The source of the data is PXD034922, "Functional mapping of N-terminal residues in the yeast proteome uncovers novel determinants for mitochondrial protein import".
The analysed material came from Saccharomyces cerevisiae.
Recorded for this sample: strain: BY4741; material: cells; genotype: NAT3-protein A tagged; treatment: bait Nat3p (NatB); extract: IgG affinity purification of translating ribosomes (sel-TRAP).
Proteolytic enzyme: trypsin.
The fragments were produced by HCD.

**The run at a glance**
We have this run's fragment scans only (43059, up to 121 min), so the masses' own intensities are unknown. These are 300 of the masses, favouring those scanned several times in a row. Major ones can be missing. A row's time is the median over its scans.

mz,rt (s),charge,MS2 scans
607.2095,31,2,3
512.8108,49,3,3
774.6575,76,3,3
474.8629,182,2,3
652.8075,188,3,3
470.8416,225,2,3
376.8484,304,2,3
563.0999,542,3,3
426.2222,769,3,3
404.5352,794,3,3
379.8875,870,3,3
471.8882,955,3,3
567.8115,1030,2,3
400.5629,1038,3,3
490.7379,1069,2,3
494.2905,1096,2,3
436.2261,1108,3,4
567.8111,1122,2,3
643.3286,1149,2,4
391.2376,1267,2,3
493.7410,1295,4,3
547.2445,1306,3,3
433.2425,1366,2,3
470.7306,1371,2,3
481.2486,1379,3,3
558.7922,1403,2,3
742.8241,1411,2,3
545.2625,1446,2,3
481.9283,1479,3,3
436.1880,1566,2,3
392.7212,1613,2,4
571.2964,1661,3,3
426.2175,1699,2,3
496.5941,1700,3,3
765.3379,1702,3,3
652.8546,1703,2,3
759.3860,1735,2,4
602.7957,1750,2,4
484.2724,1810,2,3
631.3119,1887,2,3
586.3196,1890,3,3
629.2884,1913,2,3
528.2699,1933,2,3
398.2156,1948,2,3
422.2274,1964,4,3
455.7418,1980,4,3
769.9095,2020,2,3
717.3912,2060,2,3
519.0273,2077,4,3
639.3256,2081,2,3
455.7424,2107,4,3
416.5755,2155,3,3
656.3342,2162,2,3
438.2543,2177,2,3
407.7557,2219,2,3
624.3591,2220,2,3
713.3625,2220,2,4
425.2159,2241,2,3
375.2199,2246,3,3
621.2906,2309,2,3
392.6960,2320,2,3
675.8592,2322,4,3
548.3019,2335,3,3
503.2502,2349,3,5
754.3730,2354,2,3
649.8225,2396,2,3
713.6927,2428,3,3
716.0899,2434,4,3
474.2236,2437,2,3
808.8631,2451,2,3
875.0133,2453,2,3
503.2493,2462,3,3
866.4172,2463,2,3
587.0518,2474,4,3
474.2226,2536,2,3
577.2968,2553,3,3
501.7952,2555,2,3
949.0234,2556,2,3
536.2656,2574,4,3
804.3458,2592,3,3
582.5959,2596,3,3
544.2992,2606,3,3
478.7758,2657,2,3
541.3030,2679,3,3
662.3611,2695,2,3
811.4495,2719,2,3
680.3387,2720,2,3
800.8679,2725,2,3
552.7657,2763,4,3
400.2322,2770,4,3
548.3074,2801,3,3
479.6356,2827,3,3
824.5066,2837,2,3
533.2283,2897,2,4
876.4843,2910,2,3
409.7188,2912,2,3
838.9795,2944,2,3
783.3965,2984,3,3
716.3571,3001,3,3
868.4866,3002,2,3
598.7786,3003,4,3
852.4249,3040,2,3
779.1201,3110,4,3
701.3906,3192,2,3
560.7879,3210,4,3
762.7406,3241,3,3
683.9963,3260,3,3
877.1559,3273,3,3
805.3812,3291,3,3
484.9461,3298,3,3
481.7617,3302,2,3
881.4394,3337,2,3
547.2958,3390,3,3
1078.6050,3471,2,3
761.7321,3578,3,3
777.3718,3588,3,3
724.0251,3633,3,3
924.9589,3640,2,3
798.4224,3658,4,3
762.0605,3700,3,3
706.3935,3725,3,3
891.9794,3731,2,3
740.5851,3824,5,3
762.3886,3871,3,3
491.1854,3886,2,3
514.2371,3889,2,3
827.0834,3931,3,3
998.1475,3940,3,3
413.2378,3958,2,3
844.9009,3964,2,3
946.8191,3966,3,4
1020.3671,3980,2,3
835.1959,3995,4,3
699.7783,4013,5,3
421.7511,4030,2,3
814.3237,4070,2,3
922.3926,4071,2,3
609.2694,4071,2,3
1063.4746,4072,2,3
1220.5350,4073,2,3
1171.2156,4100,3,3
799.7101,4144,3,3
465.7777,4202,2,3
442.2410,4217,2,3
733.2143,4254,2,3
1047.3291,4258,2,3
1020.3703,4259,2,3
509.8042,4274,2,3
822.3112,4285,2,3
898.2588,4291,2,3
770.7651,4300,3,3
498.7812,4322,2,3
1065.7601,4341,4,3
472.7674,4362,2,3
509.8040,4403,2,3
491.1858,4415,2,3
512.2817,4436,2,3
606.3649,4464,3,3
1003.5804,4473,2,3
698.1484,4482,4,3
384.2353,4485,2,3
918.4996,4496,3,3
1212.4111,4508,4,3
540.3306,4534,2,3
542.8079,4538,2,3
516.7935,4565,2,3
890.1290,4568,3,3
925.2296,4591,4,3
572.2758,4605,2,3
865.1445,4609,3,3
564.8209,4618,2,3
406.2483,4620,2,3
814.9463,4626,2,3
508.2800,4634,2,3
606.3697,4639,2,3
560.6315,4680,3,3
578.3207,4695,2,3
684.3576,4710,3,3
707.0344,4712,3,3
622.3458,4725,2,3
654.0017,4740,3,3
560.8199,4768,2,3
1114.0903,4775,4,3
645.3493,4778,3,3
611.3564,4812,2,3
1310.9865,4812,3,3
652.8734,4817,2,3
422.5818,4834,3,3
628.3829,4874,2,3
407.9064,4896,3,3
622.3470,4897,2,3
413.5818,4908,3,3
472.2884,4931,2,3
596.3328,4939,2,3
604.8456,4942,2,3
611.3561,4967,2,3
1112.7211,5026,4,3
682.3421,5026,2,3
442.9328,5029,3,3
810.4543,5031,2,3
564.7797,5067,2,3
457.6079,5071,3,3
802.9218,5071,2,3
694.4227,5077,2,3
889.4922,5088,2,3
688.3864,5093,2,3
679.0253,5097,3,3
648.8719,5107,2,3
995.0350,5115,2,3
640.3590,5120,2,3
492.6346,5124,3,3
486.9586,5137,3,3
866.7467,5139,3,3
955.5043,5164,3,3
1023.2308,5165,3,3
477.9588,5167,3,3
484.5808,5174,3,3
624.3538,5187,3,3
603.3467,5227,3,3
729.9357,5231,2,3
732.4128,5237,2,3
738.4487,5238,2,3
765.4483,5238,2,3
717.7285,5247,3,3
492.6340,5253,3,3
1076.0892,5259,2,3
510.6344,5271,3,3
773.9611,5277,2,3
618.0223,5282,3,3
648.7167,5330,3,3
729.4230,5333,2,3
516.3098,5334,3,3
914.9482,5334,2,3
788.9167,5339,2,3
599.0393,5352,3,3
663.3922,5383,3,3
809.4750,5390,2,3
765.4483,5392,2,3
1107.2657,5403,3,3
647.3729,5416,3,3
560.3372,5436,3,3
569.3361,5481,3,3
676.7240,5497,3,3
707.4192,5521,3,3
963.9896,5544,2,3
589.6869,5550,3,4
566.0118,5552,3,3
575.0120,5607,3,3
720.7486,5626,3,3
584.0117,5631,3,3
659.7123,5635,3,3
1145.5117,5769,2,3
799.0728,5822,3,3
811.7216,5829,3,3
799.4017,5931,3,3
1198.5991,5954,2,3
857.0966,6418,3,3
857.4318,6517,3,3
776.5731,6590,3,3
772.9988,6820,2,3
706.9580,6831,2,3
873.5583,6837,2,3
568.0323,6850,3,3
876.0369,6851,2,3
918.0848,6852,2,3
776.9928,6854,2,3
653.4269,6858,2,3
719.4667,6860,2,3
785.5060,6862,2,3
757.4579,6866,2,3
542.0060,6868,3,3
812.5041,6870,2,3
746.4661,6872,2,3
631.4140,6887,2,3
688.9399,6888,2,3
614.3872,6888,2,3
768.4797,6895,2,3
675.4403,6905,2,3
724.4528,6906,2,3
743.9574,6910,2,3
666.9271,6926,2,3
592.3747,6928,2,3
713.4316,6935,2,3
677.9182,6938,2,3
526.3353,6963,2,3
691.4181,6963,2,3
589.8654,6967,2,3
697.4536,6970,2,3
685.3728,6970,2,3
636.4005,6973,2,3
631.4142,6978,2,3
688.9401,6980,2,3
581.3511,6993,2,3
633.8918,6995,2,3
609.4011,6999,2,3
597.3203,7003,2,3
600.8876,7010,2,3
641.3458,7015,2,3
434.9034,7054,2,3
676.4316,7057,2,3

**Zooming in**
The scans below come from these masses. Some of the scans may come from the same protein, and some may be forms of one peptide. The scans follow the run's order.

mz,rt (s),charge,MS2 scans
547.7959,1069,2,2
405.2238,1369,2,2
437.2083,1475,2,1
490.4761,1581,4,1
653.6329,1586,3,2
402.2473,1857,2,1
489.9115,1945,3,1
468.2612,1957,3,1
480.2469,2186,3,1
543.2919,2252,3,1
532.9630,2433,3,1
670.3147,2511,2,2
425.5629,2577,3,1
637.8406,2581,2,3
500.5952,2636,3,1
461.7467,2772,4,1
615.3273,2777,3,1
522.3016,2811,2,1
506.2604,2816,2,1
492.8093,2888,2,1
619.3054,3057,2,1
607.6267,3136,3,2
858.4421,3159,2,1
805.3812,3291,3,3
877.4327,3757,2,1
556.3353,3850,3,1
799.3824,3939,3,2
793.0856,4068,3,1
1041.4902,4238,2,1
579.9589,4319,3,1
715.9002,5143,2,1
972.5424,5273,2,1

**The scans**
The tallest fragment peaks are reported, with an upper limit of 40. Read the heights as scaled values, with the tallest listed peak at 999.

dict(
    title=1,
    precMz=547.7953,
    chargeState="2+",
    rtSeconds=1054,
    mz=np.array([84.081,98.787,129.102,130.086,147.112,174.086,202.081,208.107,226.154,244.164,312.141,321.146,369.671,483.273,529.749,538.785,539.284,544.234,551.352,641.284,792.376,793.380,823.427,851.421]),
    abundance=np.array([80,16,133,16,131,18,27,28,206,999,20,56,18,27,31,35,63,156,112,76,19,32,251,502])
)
Annotated peaks: 84.08 [imm(K-NH3)], 129.10 [y1-H2O], 130.09 [y1-NH3], 147.11 [y1], 226.15 [y2-H2O], 244.16 [y2], 312.14 [b5-H2O++], 321.15 [b5++], 369.67 [b6++], 483.27 [y8++], 538.79 [precursor-H2O++], 539.28 [precursor-NH3++], 544.23 [b4], 551.35 [y5], 641.28 [b5], 823.43 [a7], 851.42 [b7]
Suggested sequence: EREEPPLPK 0.99
Source protein: RNA annealing protein YRA2 (YRA2, P36036)

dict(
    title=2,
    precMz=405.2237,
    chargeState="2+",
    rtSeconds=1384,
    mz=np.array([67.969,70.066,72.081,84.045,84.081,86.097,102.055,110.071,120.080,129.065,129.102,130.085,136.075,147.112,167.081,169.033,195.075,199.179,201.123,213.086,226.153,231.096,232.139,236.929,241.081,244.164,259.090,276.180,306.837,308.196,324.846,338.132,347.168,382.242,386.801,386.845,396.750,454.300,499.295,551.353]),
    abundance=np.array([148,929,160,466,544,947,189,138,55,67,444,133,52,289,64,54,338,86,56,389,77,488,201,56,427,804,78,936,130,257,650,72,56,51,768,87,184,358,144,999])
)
Against scan 1, this peptide measures about 285.14 Da lighter. The peaks in common include scan 1's y1, y2 and y5. Moved by the same mass: scan 1's b4 to 259.09 (b2 here).
Annotated peaks: 70.07 [imm(P)], 84.05 [imm(E-H2O)], 84.08 [imm(K-NH3)], 86.10 [imm(L/I)], 102.06 [a1], 129.10 [y1-H2O], 130.09 [y1-NH3], 147.11 [y1], 226.15 [y2-H2O], 231.10 [a2], 241.08 [b2-H2O], 244.16 [y2], 259.09 [b2], 276.18 [y5++], 308.20 [internal PPL], 338.13 [b3-H2O], 454.30 [y4], 551.35 [y5]
Suggested sequence: EEPPLPK 0.95
Source protein: RNA annealing protein YRA2 (YRA2, P36036)

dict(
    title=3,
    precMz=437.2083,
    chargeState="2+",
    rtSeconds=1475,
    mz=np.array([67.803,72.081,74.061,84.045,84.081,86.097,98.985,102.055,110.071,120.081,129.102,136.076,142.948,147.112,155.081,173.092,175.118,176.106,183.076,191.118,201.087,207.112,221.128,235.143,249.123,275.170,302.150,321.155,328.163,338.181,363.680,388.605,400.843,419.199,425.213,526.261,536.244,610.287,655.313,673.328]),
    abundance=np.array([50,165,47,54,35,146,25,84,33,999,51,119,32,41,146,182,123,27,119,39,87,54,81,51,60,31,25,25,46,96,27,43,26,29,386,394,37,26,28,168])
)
Annotated peaks: 74.06 [imm(T)], 84.05 [imm(E-H2O)], 102.06 [a1], 120.08 [imm(F)], 136.08 [imm(Y)], 173.09 [a2], 175.12 [y1], 183.08 [b2-H2O], 201.09 [b2], 221.13 [internal FT-CO], 249.12 [internal FT], 321.16 [y2-NH3], 328.16 [y5-H2O++], 338.18 [y2], 363.68 [y6-H2O++], 425.21 [y3], 526.26 [y4], 655.31 [y5-H2O], 673.33 [y5]
Suggested sequence: EAFTSYR 0.99
Source protein: 25S rRNA (cytosine(2870)-C(5))-methyltransferase (NOP2, P40991)

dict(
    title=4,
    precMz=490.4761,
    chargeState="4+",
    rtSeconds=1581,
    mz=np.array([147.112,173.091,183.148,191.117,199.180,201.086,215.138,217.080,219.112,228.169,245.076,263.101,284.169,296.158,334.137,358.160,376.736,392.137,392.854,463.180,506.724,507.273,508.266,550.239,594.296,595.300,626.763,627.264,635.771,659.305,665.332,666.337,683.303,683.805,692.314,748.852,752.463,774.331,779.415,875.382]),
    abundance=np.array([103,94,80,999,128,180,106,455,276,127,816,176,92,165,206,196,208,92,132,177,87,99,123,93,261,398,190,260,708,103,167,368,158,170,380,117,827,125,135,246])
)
Annotated peaks: 147.11 [y1], 191.12 [a2], 217.08 [internal TD], 219.11 [b2], 245.08 [internal DE], 263.10 [internal FD], 284.17 [y2], 334.14 [b3], 358.16 [internal DEI], 463.18 [b4], 506.72 [y9++], 550.24 [y10++], 626.76 [y12-H2O++], 627.26 [y12-NH3++], 635.77 [y12++], 659.31 [y6], 683.30 [y13-H2O++], 683.81 [y13-NH3++], 692.31 [y13++], 748.85 [y14++], 774.33 [y7], 875.38 [y8]
Suggested sequence: AFDEIIGNSHTDSSSNHK 0.99
Source protein: RNA annealing protein YRA2 (YRA2, P36036)

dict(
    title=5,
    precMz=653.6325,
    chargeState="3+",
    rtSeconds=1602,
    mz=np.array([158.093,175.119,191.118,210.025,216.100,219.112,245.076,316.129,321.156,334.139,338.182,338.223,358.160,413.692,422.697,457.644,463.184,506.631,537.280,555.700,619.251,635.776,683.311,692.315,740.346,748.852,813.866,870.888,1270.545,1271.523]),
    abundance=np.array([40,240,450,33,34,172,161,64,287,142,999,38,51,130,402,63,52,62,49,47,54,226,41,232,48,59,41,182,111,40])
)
Same neutral mass as scan 4, in a different charge state and at about the same time. Shared peaks include that scan's b2, b3, b4, y12++, y13++ and y14++.
Annotated peaks: 191.12 [a2], 219.11 [b2], 245.08 [internal DE], 316.13 [b3-H2O], 321.16 [y6-H2O++], 334.14 [b3], 358.16 [internal DEI], 463.18 [b4], 635.78 [y12++], 683.31 [y13-H2O++], 692.32 [y13++], 740.35 [y14-NH3++], 748.85 [y14++], 870.89 [y16++], 1270.55 [y12]
Suggested sequence: AFDEIIGNSHTDSSSNHK 0.90
Source protein: RNA annealing protein YRA2 (YRA2, P36036)

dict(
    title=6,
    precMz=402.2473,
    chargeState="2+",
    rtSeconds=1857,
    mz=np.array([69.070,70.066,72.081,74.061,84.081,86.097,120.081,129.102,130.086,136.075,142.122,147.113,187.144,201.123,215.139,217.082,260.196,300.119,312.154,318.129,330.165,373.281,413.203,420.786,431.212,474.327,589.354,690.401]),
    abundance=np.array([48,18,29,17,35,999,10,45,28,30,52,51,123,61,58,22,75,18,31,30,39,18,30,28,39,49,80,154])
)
Annotated peaks: 74.06 [imm(T)], 84.08 [imm(K-NH3)], 86.10 [imm(L/I)], 129.10 [y1-H2O], 130.09 [y1-NH3], 147.11 [y1], 187.14 [a2], 215.14 [b2], 217.08 [internal TD], 260.20 [y2], 300.12 [internal TDT-H2O], 312.15 [b3-H2O], 318.13 [internal TDT], 330.17 [b3], 373.28 [y3], 413.20 [b4-H2O], 431.21 [b4], 474.33 [y4], 589.35 [y5], 690.40 [y6]
Suggested sequence: ITDTLLK 0.99
Source protein: Protein KRI1 (KRI1, P42846)

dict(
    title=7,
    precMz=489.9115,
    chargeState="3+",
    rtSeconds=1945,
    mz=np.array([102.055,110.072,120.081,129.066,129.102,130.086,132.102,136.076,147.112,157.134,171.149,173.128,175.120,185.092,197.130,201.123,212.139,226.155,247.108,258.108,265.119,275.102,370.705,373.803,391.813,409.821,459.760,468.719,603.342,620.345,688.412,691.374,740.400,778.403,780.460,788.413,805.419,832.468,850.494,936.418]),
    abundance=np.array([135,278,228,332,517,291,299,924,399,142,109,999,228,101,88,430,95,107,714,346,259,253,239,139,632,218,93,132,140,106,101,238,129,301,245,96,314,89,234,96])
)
Annotated peaks: 102.06 [a1], 129.10 [y1-H2O], 130.09 [y1-NH3], 136.08 [imm(Y)], 147.11 [y1], 258.11 [internal GAE], 265.12 [a2], 275.10 [b2-H2O], 459.76 [y8++], 620.35 [y5], 691.37 [y6], 788.41 [y7-NH3], 805.42 [y7]
Suggested sequence: EYGAEINADMVKK 0.90
Source protein: Protein KRI1 (KRI1, P42846)

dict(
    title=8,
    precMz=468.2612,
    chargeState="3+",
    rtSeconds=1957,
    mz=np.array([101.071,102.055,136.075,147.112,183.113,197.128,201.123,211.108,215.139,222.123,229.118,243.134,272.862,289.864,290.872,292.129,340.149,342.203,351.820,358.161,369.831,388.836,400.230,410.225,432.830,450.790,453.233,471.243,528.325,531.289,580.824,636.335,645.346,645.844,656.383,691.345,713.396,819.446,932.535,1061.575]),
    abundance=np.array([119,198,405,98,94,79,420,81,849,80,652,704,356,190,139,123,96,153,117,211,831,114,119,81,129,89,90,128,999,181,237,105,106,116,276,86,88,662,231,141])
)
Annotated peaks: 101.07 [imm(Q)], 102.06 [imm(E)], 136.08 [imm(Y)], 147.11 [y1], 201.12 [internal EV-CO], 211.11 [internal EV-H2O], 215.14 [a2], 229.12 [internal EV], 243.13 [b2], 292.13 [internal YQ], 340.15 [internal EVE-H2O], 342.20 [b3], 358.16 [internal EVE], 410.23 [y6++], 453.23 [b4-H2O], 471.24 [b4], 528.33 [y4], 531.29 [y8++], 580.82 [y9++], 636.34 [y10-H2O++], 645.35 [y10++], 645.84 [y10++ iso1], 656.38 [y5], 819.45 [y6], 932.54 [y7], 1061.58 [y8]
Suggested sequence: IEVEIYQPQRK 0.99
Source protein: RNA annealing protein YRA2 (YRA2, P36036)

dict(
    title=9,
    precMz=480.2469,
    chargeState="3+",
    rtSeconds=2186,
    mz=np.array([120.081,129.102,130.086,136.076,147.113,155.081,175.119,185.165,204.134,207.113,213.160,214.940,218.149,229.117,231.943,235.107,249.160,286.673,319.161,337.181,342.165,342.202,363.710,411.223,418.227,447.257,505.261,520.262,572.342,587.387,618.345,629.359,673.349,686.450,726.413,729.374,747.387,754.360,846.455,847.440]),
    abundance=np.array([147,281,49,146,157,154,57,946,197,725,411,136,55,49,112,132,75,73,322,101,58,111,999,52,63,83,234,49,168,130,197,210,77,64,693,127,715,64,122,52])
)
Annotated peaks: 120.08 [imm(F)], 129.10 [y1-H2O], 130.09 [y1-NH3], 147.11 [y1], 218.15 [y2], 337.18 [y7++], 447.26 [y5], 673.35 [y7]
Suggested sequence: VKFFEDPESAAAK 0.90
Source protein: Protein KRI1 (KRI1, P42846)
Further peaks fit a co-eluting peptide: RHPEYAVSVLLR/3 at m/z 480.61, with 175.12 [y1], 520.26 [b4], 587.39 [y5], 686.45 [y6], 754.36 [b6]

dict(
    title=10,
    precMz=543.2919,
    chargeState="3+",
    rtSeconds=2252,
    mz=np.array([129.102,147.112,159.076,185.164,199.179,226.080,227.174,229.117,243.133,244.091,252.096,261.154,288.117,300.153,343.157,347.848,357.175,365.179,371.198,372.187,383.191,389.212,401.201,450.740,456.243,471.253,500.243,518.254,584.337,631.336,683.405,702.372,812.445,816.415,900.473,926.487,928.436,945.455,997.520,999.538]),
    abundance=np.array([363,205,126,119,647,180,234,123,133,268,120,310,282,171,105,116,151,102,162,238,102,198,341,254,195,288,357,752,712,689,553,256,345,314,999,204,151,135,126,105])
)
Annotated peaks: 129.10 [y1-H2O], 147.11 [y1], 226.08 [internal NE-H2O], 229.12 [internal VE], 243.13 [internal EL], 244.09 [internal NE], 261.15 [y2], 343.16 [internal VNE], 357.18 [internal NEL], 372.19 [y3-NH3], 389.21 [y3], 456.24 [internal VNEL], 471.25 [b4], 500.24 [y4-H2O], 518.25 [y4], 584.34 [b5], 631.34 [y5], 683.41 [b6], 702.37 [y6], 812.45 [b7], 816.42 [y7], 926.49 [b8], 928.44 [y8-NH3], 945.46 [y8], 997.52 [b9]
Suggested sequence: KVNELVENALEQNK 0.99
Source protein: Protein KRI1 (KRI1, P42846)

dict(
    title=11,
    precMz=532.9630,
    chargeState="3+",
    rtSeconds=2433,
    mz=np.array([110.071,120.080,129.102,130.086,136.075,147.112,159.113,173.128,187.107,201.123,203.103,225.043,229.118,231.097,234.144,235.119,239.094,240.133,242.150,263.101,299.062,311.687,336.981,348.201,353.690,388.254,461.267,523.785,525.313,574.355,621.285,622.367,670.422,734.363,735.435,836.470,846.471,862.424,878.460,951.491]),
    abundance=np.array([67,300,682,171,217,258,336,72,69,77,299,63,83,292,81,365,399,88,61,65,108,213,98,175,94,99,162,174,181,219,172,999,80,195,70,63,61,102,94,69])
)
Annotated peaks: 110.07 [imm(H)], 120.08 [imm(F)], 129.10 [y1-H2O], 130.09 [y1-NH3], 147.11 [y1], 203.10 [a2], 231.10 [b2], 235.12 [internal PH], 242.15 [internal IQ], 263.10 [internal DF], 311.69 [y5++], 348.20 [internal IPH], 388.25 [y3], 525.31 [y4], 621.29 [b5], 622.37 [y5], 734.36 [b6], 846.47 [y7-NH3], 862.42 [b7]
Suggested sequence: TEKDFIQIPHLQK 0.99
Source protein: 25S rRNA (cytosine(2870)-C(5))-methyltransferase (NOP2, P40991)

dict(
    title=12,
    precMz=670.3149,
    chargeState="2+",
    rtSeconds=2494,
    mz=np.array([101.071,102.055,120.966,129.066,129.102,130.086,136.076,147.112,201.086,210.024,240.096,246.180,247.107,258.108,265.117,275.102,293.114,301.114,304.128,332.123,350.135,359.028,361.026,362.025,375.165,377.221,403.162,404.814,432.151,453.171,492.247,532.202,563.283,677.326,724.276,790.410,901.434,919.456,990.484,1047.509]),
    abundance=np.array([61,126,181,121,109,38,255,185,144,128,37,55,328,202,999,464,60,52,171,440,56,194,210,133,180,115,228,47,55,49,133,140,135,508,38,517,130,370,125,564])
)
Against scan 7, the neutral mass is about 128.10 Da lighter. Shared peaks include scan 7's y1. Moved by the same mass: scan 7's y5 to 492.25 (y4 here), y6 to 563.28 (y5 here), y7 to 677.33 (y6 here).
Annotated peaks: 101.07 [internal GA-CO], 102.06 [a1], 129.07 [internal GA], 129.10 [y1-H2O], 130.09 [y1-NH3], 136.08 [imm(Y)], 147.11 [y1], 201.09 [internal AE], 240.10 [internal GAE-H2O], 246.18 [y2], 258.11 [internal GAE], 265.12 [a2], 275.10 [b2-H2O], 293.11 [b2], 301.11 [internal NAD], 332.12 [b3-H2O], 350.14 [b3], 377.22 [y3], 403.16 [b4-H2O], 432.15 [internal NADM], 492.25 [y4], 532.20 [b5-H2O], 563.28 [y5], 677.33 [y6], 790.41 [y7], 901.43 [y8-H2O], 919.46 [y8], 990.48 [y9], 1047.51 [y10]
Suggested sequence: EYGAEINADMVK 0.99
Source protein: Protein KRI1 (KRI1, P42846)

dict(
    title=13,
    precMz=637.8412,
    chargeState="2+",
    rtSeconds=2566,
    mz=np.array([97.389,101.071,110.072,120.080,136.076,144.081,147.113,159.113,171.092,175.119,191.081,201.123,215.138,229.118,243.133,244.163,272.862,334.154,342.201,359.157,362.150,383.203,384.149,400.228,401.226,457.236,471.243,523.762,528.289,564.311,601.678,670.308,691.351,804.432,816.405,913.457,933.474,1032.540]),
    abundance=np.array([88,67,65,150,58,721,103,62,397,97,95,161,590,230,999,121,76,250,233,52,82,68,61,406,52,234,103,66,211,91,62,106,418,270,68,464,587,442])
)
Against scan 8, this peptide measures about 128.09 Da lighter. Shared peaks include scan 8's b2, b3 and b4. Shifted by that mass: scan 8's y4 to 400.23 (y3 here), y5 to 528.29 (y4 here), y6 to 691.35 (y5 here), y7 to 804.43 (y6 here), y8 to 933.47 (y7 here).
Annotated peaks: 101.07 [imm(Q)], 136.08 [imm(Y)], 175.12 [y1], 201.12 [internal EV-CO], 215.14 [a2], 229.12 [internal EV], 243.13 [b2], 342.20 [b3], 383.20 [y3-NH3], 400.23 [y3], 471.24 [b4], 528.29 [y4], 691.35 [y5], 804.43 [y6], 933.47 [y7], 1032.54 [y8]
Suggested sequence: IEVEIYQPQR 0.99
Source protein: RNA annealing protein YRA2 (YRA2, P36036)

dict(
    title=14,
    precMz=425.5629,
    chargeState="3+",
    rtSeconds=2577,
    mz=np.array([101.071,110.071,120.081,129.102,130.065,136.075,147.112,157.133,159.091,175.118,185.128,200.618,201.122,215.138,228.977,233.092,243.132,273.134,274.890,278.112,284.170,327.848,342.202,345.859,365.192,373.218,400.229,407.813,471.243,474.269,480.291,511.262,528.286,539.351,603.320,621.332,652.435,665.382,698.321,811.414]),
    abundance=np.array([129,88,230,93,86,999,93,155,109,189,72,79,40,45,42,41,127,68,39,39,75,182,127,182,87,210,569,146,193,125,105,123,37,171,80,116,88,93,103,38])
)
Same neutral mass as scan 13, in a different charge state and at about the same time. The peaks in common include scan 13's b2, b3, b4, y1, y3 and y4.
Annotated peaks: 101.07 [imm(Q)], 136.08 [imm(Y)], 175.12 [y1], 200.62 [y3++], 215.14 [a2], 243.13 [b2], 342.20 [b3], 400.23 [y3], 471.24 [b4], 511.26 [y4-NH3], 528.29 [y4]
Suggested sequence: IEVEIYQPQR 0.99
Source protein: RNA annealing protein YRA2 (YRA2, P36036)
Further peaks fit a co-eluting peptide: KPISLIFTPTR/3 at m/z 424.93, with 373.22 [y3], 474.27 [y4], 539.35 [b5], 621.33 [y5], 652.44 [b6]

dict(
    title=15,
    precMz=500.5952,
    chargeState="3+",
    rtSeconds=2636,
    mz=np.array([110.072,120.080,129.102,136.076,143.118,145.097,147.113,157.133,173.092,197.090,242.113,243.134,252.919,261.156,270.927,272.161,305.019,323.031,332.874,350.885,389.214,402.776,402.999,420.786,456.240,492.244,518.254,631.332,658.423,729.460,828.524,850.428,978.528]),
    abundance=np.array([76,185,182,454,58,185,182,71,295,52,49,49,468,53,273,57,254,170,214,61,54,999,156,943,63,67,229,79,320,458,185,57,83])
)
Compared with scan 10, this peptide measures about 128.09 Da lighter. Recurring here: scan 10's y1, y2, y3, y4 and y5. Shifted by that mass: that scan's b5 to 456.24 (b4 here).
Annotated peaks: 129.10 [y1-H2O], 147.11 [y1], 197.09 [b2-NH3], 261.16 [y2], 389.21 [y3], 456.24 [b4], 518.25 [y4], 631.33 [y5]
Suggested sequence: VNELVENALEQNK 0.90
Source protein: Protein KRI1 (KRI1, P42846)

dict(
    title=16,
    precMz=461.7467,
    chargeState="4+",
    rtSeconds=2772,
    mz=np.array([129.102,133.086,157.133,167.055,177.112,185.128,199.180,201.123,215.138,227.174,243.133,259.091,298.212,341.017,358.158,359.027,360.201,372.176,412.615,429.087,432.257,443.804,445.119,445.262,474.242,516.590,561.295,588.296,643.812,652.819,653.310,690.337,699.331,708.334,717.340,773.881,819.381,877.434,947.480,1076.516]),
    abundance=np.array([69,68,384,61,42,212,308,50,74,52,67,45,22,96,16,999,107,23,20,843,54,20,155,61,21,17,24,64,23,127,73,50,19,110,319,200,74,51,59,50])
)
Annotated peaks: 129.10 [y1-H2O], 157.13 [a2], 185.13 [b2], 298.21 [b3], 358.16 [internal EEV], 372.18 [internal IEE], 432.26 [y3], 474.24 [y7++], 561.30 [y4], 588.30 [y9++], 643.81 [y10-H2O++], 652.82 [y10++], 690.34 [y5], 708.33 [y11-H2O++], 717.34 [y11++], 773.88 [y12++], 819.38 [y6], 947.48 [y7], 1076.52 [y8]
Suggested sequence: LALIEEVEKEEEERK 0.99
Source protein: Protein KRI1 (KRI1, P42846)

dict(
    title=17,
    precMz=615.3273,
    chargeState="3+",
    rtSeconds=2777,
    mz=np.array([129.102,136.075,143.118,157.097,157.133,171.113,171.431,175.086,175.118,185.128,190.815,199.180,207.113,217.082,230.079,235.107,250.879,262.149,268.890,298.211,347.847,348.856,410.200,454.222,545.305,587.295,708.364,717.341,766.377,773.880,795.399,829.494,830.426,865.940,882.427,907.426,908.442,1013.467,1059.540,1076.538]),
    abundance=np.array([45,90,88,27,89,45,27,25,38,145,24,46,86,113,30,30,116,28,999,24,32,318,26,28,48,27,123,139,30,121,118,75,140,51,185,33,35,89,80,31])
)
Same neutral mass as scan 16, in a different charge state and at about the same time. Shared peaks include that scan's b2, b3, y8, y11++ and y12++.
Annotated peaks: 129.10 [y1-H2O], 157.13 [a2], 185.13 [b2], 298.21 [b3], 410.20 [y6++], 717.34 [y11++], 773.88 [y12++], 830.43 [y13++], 865.94 [y14++], 1076.54 [y8]
Suggested sequence: LALIEEVEKEEEERK 0.90
Source protein: Protein KRI1 (KRI1, P42846)

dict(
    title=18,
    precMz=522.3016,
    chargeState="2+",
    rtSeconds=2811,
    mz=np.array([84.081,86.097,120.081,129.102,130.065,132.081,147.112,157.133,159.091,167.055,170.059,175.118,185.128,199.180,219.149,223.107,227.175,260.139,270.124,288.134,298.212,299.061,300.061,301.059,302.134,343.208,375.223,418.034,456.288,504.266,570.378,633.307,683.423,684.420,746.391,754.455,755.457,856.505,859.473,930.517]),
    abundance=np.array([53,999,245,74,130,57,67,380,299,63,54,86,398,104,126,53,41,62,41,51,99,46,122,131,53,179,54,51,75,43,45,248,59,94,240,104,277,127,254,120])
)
Against scan 16, the neutral mass is about 800.37 Da lighter. The peaks in common include scan 16's b2 and b3. Moved by the same mass: that scan's y7 to 147.11 (y1 here).
Annotated peaks: 84.08 [imm(K-NH3)], 86.10 [imm(L/I)], 129.10 [y1-H2O], 147.11 [y1], 157.13 [a2], 185.13 [b2], 199.18 [internal LI-CO], 227.18 [internal LI], 298.21 [b3], 375.22 [y3], 504.27 [y4], 633.31 [y5], 746.39 [y6], 859.47 [y7], 930.52 [y8]
Suggested sequence: LALIEEVEK 0.99
Source protein: Protein KRI1 (KRI1, P42846)

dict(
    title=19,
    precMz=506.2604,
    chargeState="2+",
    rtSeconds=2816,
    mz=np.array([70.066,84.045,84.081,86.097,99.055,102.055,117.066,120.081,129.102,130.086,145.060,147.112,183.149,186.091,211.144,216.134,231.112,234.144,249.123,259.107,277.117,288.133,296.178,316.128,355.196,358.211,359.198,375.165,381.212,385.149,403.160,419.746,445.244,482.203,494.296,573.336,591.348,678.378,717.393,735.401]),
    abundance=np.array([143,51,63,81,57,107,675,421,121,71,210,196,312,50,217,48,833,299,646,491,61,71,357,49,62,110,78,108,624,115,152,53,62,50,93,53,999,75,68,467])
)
Annotated peaks: 70.07 [imm(P)], 84.05 [imm(E-H2O)], 84.08 [imm(K-NH3)], 86.10 [imm(L/I)], 102.06 [a1], 117.07 [internal GS-CO], 120.08 [imm(F)], 129.10 [y1-H2O], 130.09 [y1-NH3], 145.06 [internal GS], 147.11 [y1], 183.15 [internal PI-CO], 211.14 [internal PI], 216.13 [y2-H2O], 234.14 [y2], 249.12 [a2], 259.11 [b2-H2O], 277.12 [b2], 296.18 [y5++], 316.13 [b3-H2O], 355.20 [internal GSPI], 358.21 [internal PIF], 359.20 [y7-H2O++], 381.21 [y3], 403.16 [b4-H2O], 445.24 [internal SPIF], 494.30 [y4], 573.34 [y5-H2O], 591.35 [y5], 678.38 [y6], 717.39 [y7-H2O], 735.40 [y7]
Suggested sequence: EFGSPIFSK 0.99
Source protein: RNA annealing protein YRA2 (YRA2, P36036)

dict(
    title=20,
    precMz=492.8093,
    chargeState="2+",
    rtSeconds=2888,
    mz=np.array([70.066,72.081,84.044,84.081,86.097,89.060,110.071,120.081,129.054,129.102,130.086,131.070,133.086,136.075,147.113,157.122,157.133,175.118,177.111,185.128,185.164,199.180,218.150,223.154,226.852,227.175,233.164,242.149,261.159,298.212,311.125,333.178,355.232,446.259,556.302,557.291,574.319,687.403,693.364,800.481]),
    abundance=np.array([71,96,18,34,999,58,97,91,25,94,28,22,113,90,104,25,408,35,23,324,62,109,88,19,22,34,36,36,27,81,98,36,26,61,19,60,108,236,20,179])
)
Annotated peaks: 84.04 [imm(Q-NH3)], 84.08 [imm(K-NH3)], 86.10 [imm(L/I)], 129.10 [y1-H2O], 130.09 [y1-NH3], 147.11 [y1], 157.13 [a2], 185.13 [b2], 199.18 [internal LI-CO], 218.15 [y2], 227.18 [internal LI], 242.15 [internal LQ], 298.21 [b3], 333.18 [y3], 355.23 [internal ILQ], 446.26 [y4], 557.29 [y5-NH3], 574.32 [y5], 687.40 [y6], 800.48 [y7]
Suggested sequence: ALILQIDAK 0.99
Source protein: General transcription and DNA repair factor IIH subunit TFB5 (TFB5, Q3E7C1)

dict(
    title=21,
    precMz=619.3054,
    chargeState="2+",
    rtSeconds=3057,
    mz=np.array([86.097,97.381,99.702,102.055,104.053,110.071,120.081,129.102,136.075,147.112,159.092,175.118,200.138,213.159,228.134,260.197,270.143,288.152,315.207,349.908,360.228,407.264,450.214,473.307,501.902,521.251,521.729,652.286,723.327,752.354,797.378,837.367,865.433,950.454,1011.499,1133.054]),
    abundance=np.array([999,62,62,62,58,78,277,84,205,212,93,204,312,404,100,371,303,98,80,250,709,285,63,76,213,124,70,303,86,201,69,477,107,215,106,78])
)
Annotated peaks: 86.10 [imm(L/I)], 104.05 [imm(M)], 175.12 [y1], 270.14 [b3-H2O], 288.15 [b3], 450.21 [y4], 521.25 [y5], 652.29 [y6], 723.33 [y7], 837.37 [y8], 950.45 [y9]
Suggested sequence: SSLLNAMAGSMR 0.99
Source protein: Oligomycin resistance ATP-dependent permease YOR1 (YOR1, P53049)

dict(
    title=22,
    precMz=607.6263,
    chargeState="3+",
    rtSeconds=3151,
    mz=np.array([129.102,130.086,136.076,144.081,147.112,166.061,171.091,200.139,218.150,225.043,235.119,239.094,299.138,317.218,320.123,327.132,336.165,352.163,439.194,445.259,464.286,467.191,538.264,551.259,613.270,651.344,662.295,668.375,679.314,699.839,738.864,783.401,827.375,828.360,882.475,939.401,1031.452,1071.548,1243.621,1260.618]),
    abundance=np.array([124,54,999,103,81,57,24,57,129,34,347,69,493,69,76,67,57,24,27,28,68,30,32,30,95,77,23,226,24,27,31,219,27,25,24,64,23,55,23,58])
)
Annotated peaks: 129.10 [y1-H2O], 130.09 [y1-NH3], 136.08 [imm(Y)], 147.11 [y1], 200.14 [y2-H2O], 218.15 [y2], 235.12 [internal PH], 299.14 [a2], 317.22 [y3], 320.12 [internal DGF], 327.13 [b2], 336.17 [internal PHT], 352.16 [internal GFF], 464.29 [y4], 467.19 [internal DGFF], 613.27 [internal PHTYN], 651.34 [y6-NH3], 662.30 [b5], 668.38 [y6], 738.86 [y13-H2O++], 783.40 [y7], 882.48 [y8], 939.40 [b7], 1243.62 [y11-NH3], 1260.62 [y11]
Suggested sequence: YYPHTYNVDGFFVAK 0.99
Source protein: 25S rRNA (cytosine(2870)-C(5))-methyltransferase (NOP2, P40991)

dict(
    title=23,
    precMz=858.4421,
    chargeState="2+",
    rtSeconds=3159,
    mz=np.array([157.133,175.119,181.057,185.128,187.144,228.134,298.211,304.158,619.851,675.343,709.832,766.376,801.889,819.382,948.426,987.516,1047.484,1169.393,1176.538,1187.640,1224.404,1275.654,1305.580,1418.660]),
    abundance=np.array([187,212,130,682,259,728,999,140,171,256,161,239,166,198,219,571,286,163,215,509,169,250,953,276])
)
Relative to scan 16, the neutral mass is about 128.09 Da lighter. Recurring here: that scan's b2 and b3. Moved by the same mass, divided by the ion's charge: scan 16's y7 to 819.38 (y6 here), y8 to 948.43 (y7 here), y12++ to 709.83 (y11++ here).
Annotated peaks: 157.13 [a2], 175.12 [y1], 185.13 [b2], 298.21 [b3], 304.16 [y2], 709.83 [y11++], 766.38 [y12++], 801.89 [y13++], 819.38 [y6], 948.43 [y7], 1047.48 [y8], 1176.54 [y9], 1305.58 [y10], 1418.66 [y11]
Suggested sequence: LALIEEVEKEEEER 0.99
Source protein: Protein KRI1 (KRI1, P42846)

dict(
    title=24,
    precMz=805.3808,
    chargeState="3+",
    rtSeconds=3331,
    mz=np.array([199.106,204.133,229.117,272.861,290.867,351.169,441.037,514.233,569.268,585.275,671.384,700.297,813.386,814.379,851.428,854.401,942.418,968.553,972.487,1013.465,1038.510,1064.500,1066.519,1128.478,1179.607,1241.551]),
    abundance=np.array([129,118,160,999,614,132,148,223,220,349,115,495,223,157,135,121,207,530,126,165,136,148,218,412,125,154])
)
Annotated peaks: 199.11 [internal TP], 204.13 [y2], 229.12 [internal VE], 351.17 [y3], 514.23 [y4], 569.27 [b5-H2O], 585.28 [y5], 700.30 [y6], 813.39 [y7], 814.38 [y15++], 854.40 [b8-H2O], 942.42 [y8], 1013.47 [y9], 1128.48 [y10], 1241.55 [y11]
Suggested sequence: EKNNTPTSVEALDAELDAYM[Oxidation]KG at M+2 0.99
Source protein: RNA annealing protein YRA2 (YRA2, P36036)

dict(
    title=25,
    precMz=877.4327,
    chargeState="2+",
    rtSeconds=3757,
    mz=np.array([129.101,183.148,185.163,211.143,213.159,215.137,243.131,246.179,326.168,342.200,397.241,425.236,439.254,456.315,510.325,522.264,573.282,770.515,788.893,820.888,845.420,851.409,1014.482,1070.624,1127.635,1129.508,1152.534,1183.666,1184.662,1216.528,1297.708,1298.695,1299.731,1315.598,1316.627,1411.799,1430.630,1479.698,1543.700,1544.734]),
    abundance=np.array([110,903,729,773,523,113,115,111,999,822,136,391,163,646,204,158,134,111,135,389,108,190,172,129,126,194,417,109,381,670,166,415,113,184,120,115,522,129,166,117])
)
Annotated peaks: 129.10 [y1-H2O], 183.15 [a2], 211.14 [b2], 326.17 [internal PLD], 425.24 [internal PLDV], 439.25 [b4], 522.26 [y4], 573.28 [y5-CH4SO], 788.89 [y14-CH4SO++], 820.89 [y14++], 851.41 [y7], 1014.48 [y8], 1129.51 [y9], 1152.53 [y10-CH4SO], 1216.53 [y10], 1315.60 [y11], 1430.63 [y12], 1543.70 [y13]
Suggested sequence: IPLDVSDYTLDDM[Oxidation]IK 0.99
Source protein: RNA annealing protein YRA2 (YRA2, P36036)
Further peaks fit a co-eluting peptide: VIEINGGNADISLPIVK/2 at m/z 876.50, with 213.16 [b2], 246.18 [y2], 342.20 [b3], 456.32 [y4], 1183.67 [y12], 1297.71 [y13]

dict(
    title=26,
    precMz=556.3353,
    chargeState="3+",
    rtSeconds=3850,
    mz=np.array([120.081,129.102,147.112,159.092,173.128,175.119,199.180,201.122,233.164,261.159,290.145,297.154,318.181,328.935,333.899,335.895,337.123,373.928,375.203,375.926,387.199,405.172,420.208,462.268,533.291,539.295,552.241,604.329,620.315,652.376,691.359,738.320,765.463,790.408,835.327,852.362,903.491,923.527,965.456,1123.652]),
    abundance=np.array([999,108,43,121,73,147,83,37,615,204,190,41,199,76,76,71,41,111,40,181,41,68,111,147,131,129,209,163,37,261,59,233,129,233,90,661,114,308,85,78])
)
Annotated peaks: 120.08 [imm(F)], 129.10 [y1-H2O], 147.11 [y1], 318.18 [b3], 462.27 [y8++], 923.53 [y8], 1123.65 [y10]
Suggested sequence: IGFLLSLPSIHTQIK 0.90
Source protein: COMPASS component BRE2 (BRE2, P43132)
Further peaks fit a co-eluting peptide: GGKPAQLIIWALSEGK/3 at m/z 556.65, with 420.21 [y4], 533.29 [y5], 539.30 [b6], 604.33 [y6], 652.38 [b7], 765.46 [b8], 790.41 [y7], 903.49 [y8]

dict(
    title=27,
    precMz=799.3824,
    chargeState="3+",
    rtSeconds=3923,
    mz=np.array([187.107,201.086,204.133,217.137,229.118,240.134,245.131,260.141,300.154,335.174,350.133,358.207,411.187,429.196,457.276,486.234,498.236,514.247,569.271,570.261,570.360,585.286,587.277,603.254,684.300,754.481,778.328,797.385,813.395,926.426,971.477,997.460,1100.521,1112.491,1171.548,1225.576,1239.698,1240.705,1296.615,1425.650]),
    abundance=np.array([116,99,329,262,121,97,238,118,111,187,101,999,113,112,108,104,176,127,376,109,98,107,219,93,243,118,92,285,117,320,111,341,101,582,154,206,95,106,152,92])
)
Annotated peaks: 187.11 [y2-NH3], 201.09 [internal EA], 204.13 [y2], 229.12 [internal VE], 240.13 [b2-H2O], 260.14 [internal MK], 300.15 [internal TPT], 335.17 [y3], 350.13 [internal DAY], 429.20 [internal EALD], 486.23 [b4], 498.24 [y4], 514.25 [internal PTSVE], 569.27 [y5], 585.29 [internal PTSVEA], 587.28 [b5], 684.30 [y6], 797.39 [y7], 926.43 [y8], 971.48 [b9], 997.46 [y9], 1100.52 [b10], 1112.49 [y10], 1171.55 [b11], 1225.58 [y11], 1296.62 [y12], 1425.65 [y13]
Suggested sequence: EKNNTPTSVEALDAELDAYMKG 0.99
Source protein: RNA annealing protein YRA2 (YRA2, P36036)

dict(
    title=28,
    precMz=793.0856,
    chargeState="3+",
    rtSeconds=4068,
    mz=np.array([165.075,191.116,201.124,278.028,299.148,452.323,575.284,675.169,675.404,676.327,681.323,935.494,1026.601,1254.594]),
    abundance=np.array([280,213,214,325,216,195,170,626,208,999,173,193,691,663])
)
Annotated peaks: 191.12 [a2], 452.32 [internal LKPL], 575.28 [b5], 676.33 [y11++], 681.32 [y5], 1026.60 [b9], 1254.59 [y10]
Suggested sequence: AFENLKPLLPPFSELQYNEK 0.60
Source protein: COMPASS component BRE2 (BRE2, P43132), if the peptide is right

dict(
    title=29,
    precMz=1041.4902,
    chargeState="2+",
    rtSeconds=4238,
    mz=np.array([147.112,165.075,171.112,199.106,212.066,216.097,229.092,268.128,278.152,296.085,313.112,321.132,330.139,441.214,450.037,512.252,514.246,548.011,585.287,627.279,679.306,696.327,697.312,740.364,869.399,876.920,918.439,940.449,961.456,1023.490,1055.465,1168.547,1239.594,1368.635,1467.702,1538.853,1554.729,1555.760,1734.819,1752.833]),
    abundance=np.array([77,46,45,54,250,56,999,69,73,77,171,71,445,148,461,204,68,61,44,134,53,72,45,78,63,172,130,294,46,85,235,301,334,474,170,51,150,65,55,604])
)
Annotated peaks: 147.11 [y1], 171.11 [internal TP-CO], 199.11 [internal TP], 212.07 [b2-NH3], 216.10 [internal NT], 229.09 [b2], 278.15 [y2], 313.11 [b3-NH3], 330.14 [b3], 441.21 [y3], 512.25 [y4], 514.25 [internal PTSVE], 585.29 [internal PTSVEA], 627.28 [y5], 696.33 [b7-H2O], 697.31 [b7-NH3], 740.36 [y6], 869.40 [y7], 876.92 [y16++], 918.44 [y17-H2O++], 940.45 [y8], 1055.47 [y9], 1168.55 [y10], 1239.59 [y11], 1368.64 [y12], 1467.70 [y13], 1554.73 [y14], 1734.82 [y16-H2O], 1752.83 [y16]
Suggested sequence: NNTPTSVEALDAELDAYMK 0.99
Source protein: RNA annealing protein YRA2 (YRA2, P36036)

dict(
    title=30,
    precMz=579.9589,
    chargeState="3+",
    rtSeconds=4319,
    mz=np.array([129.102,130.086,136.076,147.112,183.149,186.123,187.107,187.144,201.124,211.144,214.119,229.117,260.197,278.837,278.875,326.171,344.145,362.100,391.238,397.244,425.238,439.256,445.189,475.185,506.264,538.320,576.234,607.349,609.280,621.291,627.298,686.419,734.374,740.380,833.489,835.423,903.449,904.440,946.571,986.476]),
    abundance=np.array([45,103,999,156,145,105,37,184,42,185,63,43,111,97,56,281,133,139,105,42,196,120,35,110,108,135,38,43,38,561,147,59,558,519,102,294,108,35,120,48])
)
Relative to scan 25, the neutral mass is about 16.00 Da lighter. Recurring here: that scan's b2 and b4. Moved by the same mass: scan 25's y4 to 506.26, y7 to 835.42.
Annotated peaks: 129.10 [y1-H2O], 130.09 [y1-NH3], 136.08 [imm(Y)], 147.11 [y1], 183.15 [a2], 187.11 [internal VS], 201.12 [internal LD-CO], 211.14 [b2], 229.12 [internal LD], 260.20 [y2], 326.17 [internal PLD], 344.15 [internal LDD], 362.10 [internal DDM], 391.24 [y3], 425.24 [internal PLDV], 439.26 [b4], 475.19 [internal LDDM], 506.26 [y4], 538.32 [b5], 607.35 [b6-H2O], 621.29 [y5], 627.30 [internal PLDVSD], 734.37 [y6], 740.38 [b7], 835.42 [y7], 903.45 [b8], 986.48 [b9-H2O]
Suggested sequence: IPLDVSDYTLDDMIK 0.98
Source protein: RNA annealing protein YRA2 (YRA2, P36036)

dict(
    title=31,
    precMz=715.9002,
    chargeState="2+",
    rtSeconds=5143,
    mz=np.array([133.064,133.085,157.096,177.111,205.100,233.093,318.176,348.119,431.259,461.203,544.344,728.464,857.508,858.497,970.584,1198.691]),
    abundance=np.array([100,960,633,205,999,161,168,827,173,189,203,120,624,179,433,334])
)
Annotated peaks: 205.10 [a2], 233.09 [b2], 318.18 [y3], 348.12 [b3], 431.26 [y4], 461.20 [b4], 544.34 [y5], 728.46 [y7], 857.51 [y8], 970.58 [y9], 1198.69 [y11]
Suggested sequence: TMDLLEALLLGNK 0.99
Source protein: Histone deacetylase (HDA3, A6ZX53)

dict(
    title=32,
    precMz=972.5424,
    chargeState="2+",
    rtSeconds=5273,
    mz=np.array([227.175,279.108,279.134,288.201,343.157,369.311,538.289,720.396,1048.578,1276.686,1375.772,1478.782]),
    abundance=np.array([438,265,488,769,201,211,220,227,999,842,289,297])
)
Annotated peaks: 227.18 [b2], 288.20 [y2], 343.16 [internal IDN], 720.40 [y6], 1048.58 [y9], 1276.69 [y11], 1375.77 [y12]
Suggested sequence: ILIDNVDISQLGLFDLR 0.90
Source protein: Oligomycin resistance ATP-dependent permease YOR1 (YOR1, P53049)

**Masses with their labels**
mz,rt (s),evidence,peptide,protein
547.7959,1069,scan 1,EREEPPLPK,YRA2
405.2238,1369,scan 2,EEPPLPK,YRA2
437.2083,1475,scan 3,EAFTSYR,NOP2
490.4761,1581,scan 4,AFDEIIGNSHTDSSSNHK,YRA2
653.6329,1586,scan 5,AFDEIIGNSHTDSSSNHK,YRA2
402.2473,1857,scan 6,ITDTLLK,KRI1
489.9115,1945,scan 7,EYGAEINADMVKK,KRI1
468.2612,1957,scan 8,IEVEIYQPQRK,YRA2
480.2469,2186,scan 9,VKFFEDPESAAAK,KRI1
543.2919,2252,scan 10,KVNELVENALEQNK,KRI1
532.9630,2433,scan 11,TEKDFIQIPHLQK,NOP2
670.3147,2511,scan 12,EYGAEINADMVK,KRI1
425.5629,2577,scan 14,IEVEIYQPQR,YRA2
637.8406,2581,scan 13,IEVEIYQPQR,YRA2
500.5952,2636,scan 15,VNELVENALEQNK,KRI1
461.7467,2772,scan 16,LALIEEVEKEEEERK,KRI1
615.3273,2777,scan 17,LALIEEVEKEEEERK,KRI1
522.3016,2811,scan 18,LALIEEVEK,KRI1
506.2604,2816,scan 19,EFGSPIFSK,YRA2
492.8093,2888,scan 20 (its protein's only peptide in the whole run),ALILQIDAK,TFB5 (rests on one peptide)
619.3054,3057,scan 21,SSLLNAMAGSMR,YOR1
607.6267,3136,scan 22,YYPHTYNVDGFFVAK,NOP2
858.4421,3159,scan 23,LALIEEVEKEEEER,KRI1
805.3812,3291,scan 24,EKNNTPTSVEALDAELDAYM[Oxidation]KG at M+2,YRA2
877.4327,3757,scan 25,IPLDVSDYTLDDM[Oxidation]IK,YRA2
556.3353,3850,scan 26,IGFLLSLPSIHTQIK,BRE2
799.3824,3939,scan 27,EKNNTPTSVEALDAELDAYMKG,YRA2
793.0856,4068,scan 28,AFENLKPLLPPFSELQYNEK (uncertain),"BRE2, if the peptide is right"
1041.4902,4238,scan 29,NNTPTSVEALDAELDAYMK,YRA2
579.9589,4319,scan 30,IPLDVSDYTLDDMIK,YRA2
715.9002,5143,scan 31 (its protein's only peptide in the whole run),TMDLLEALLLGNK,HDA3 (rests on one peptide)
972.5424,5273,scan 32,ILIDNVDISQLGLFDLR,YOR1

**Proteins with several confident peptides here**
- Scans 1, 2, 4, 5, 8, 13, 14, 19, 24, 25, 27, 29 and 30: 9 peptides of RNA annealing protein YRA2 (YRA2, P36036). These scans cover residues 4-21, 56-64, 71-94, 131-141 and 182-203 of its 203 residues.
- Scans 3, 11 and 22: 3 peptides of 25S rRNA (cytosine(2870)-C(5))-methyltransferase (NOP2, P40991). These scans cover residues 441-453, 511-517 and 531-545 of its 618 residues.
- Scans 6, 7, 9, 10, 12, 15, 16, 17, 18 and 23: 9 peptides of Protein KRI1 (KRI1, P42846). These scans cover residues 100-112, 334-353 and 439-467 of its 591 residues.
- Scans 21 and 32: 2 peptides of Oligomycin resistance ATP-dependent permease YOR1 (YOR1, P53049). These scans cover residues 628-639 and 1271-1287 of its 1477 residues.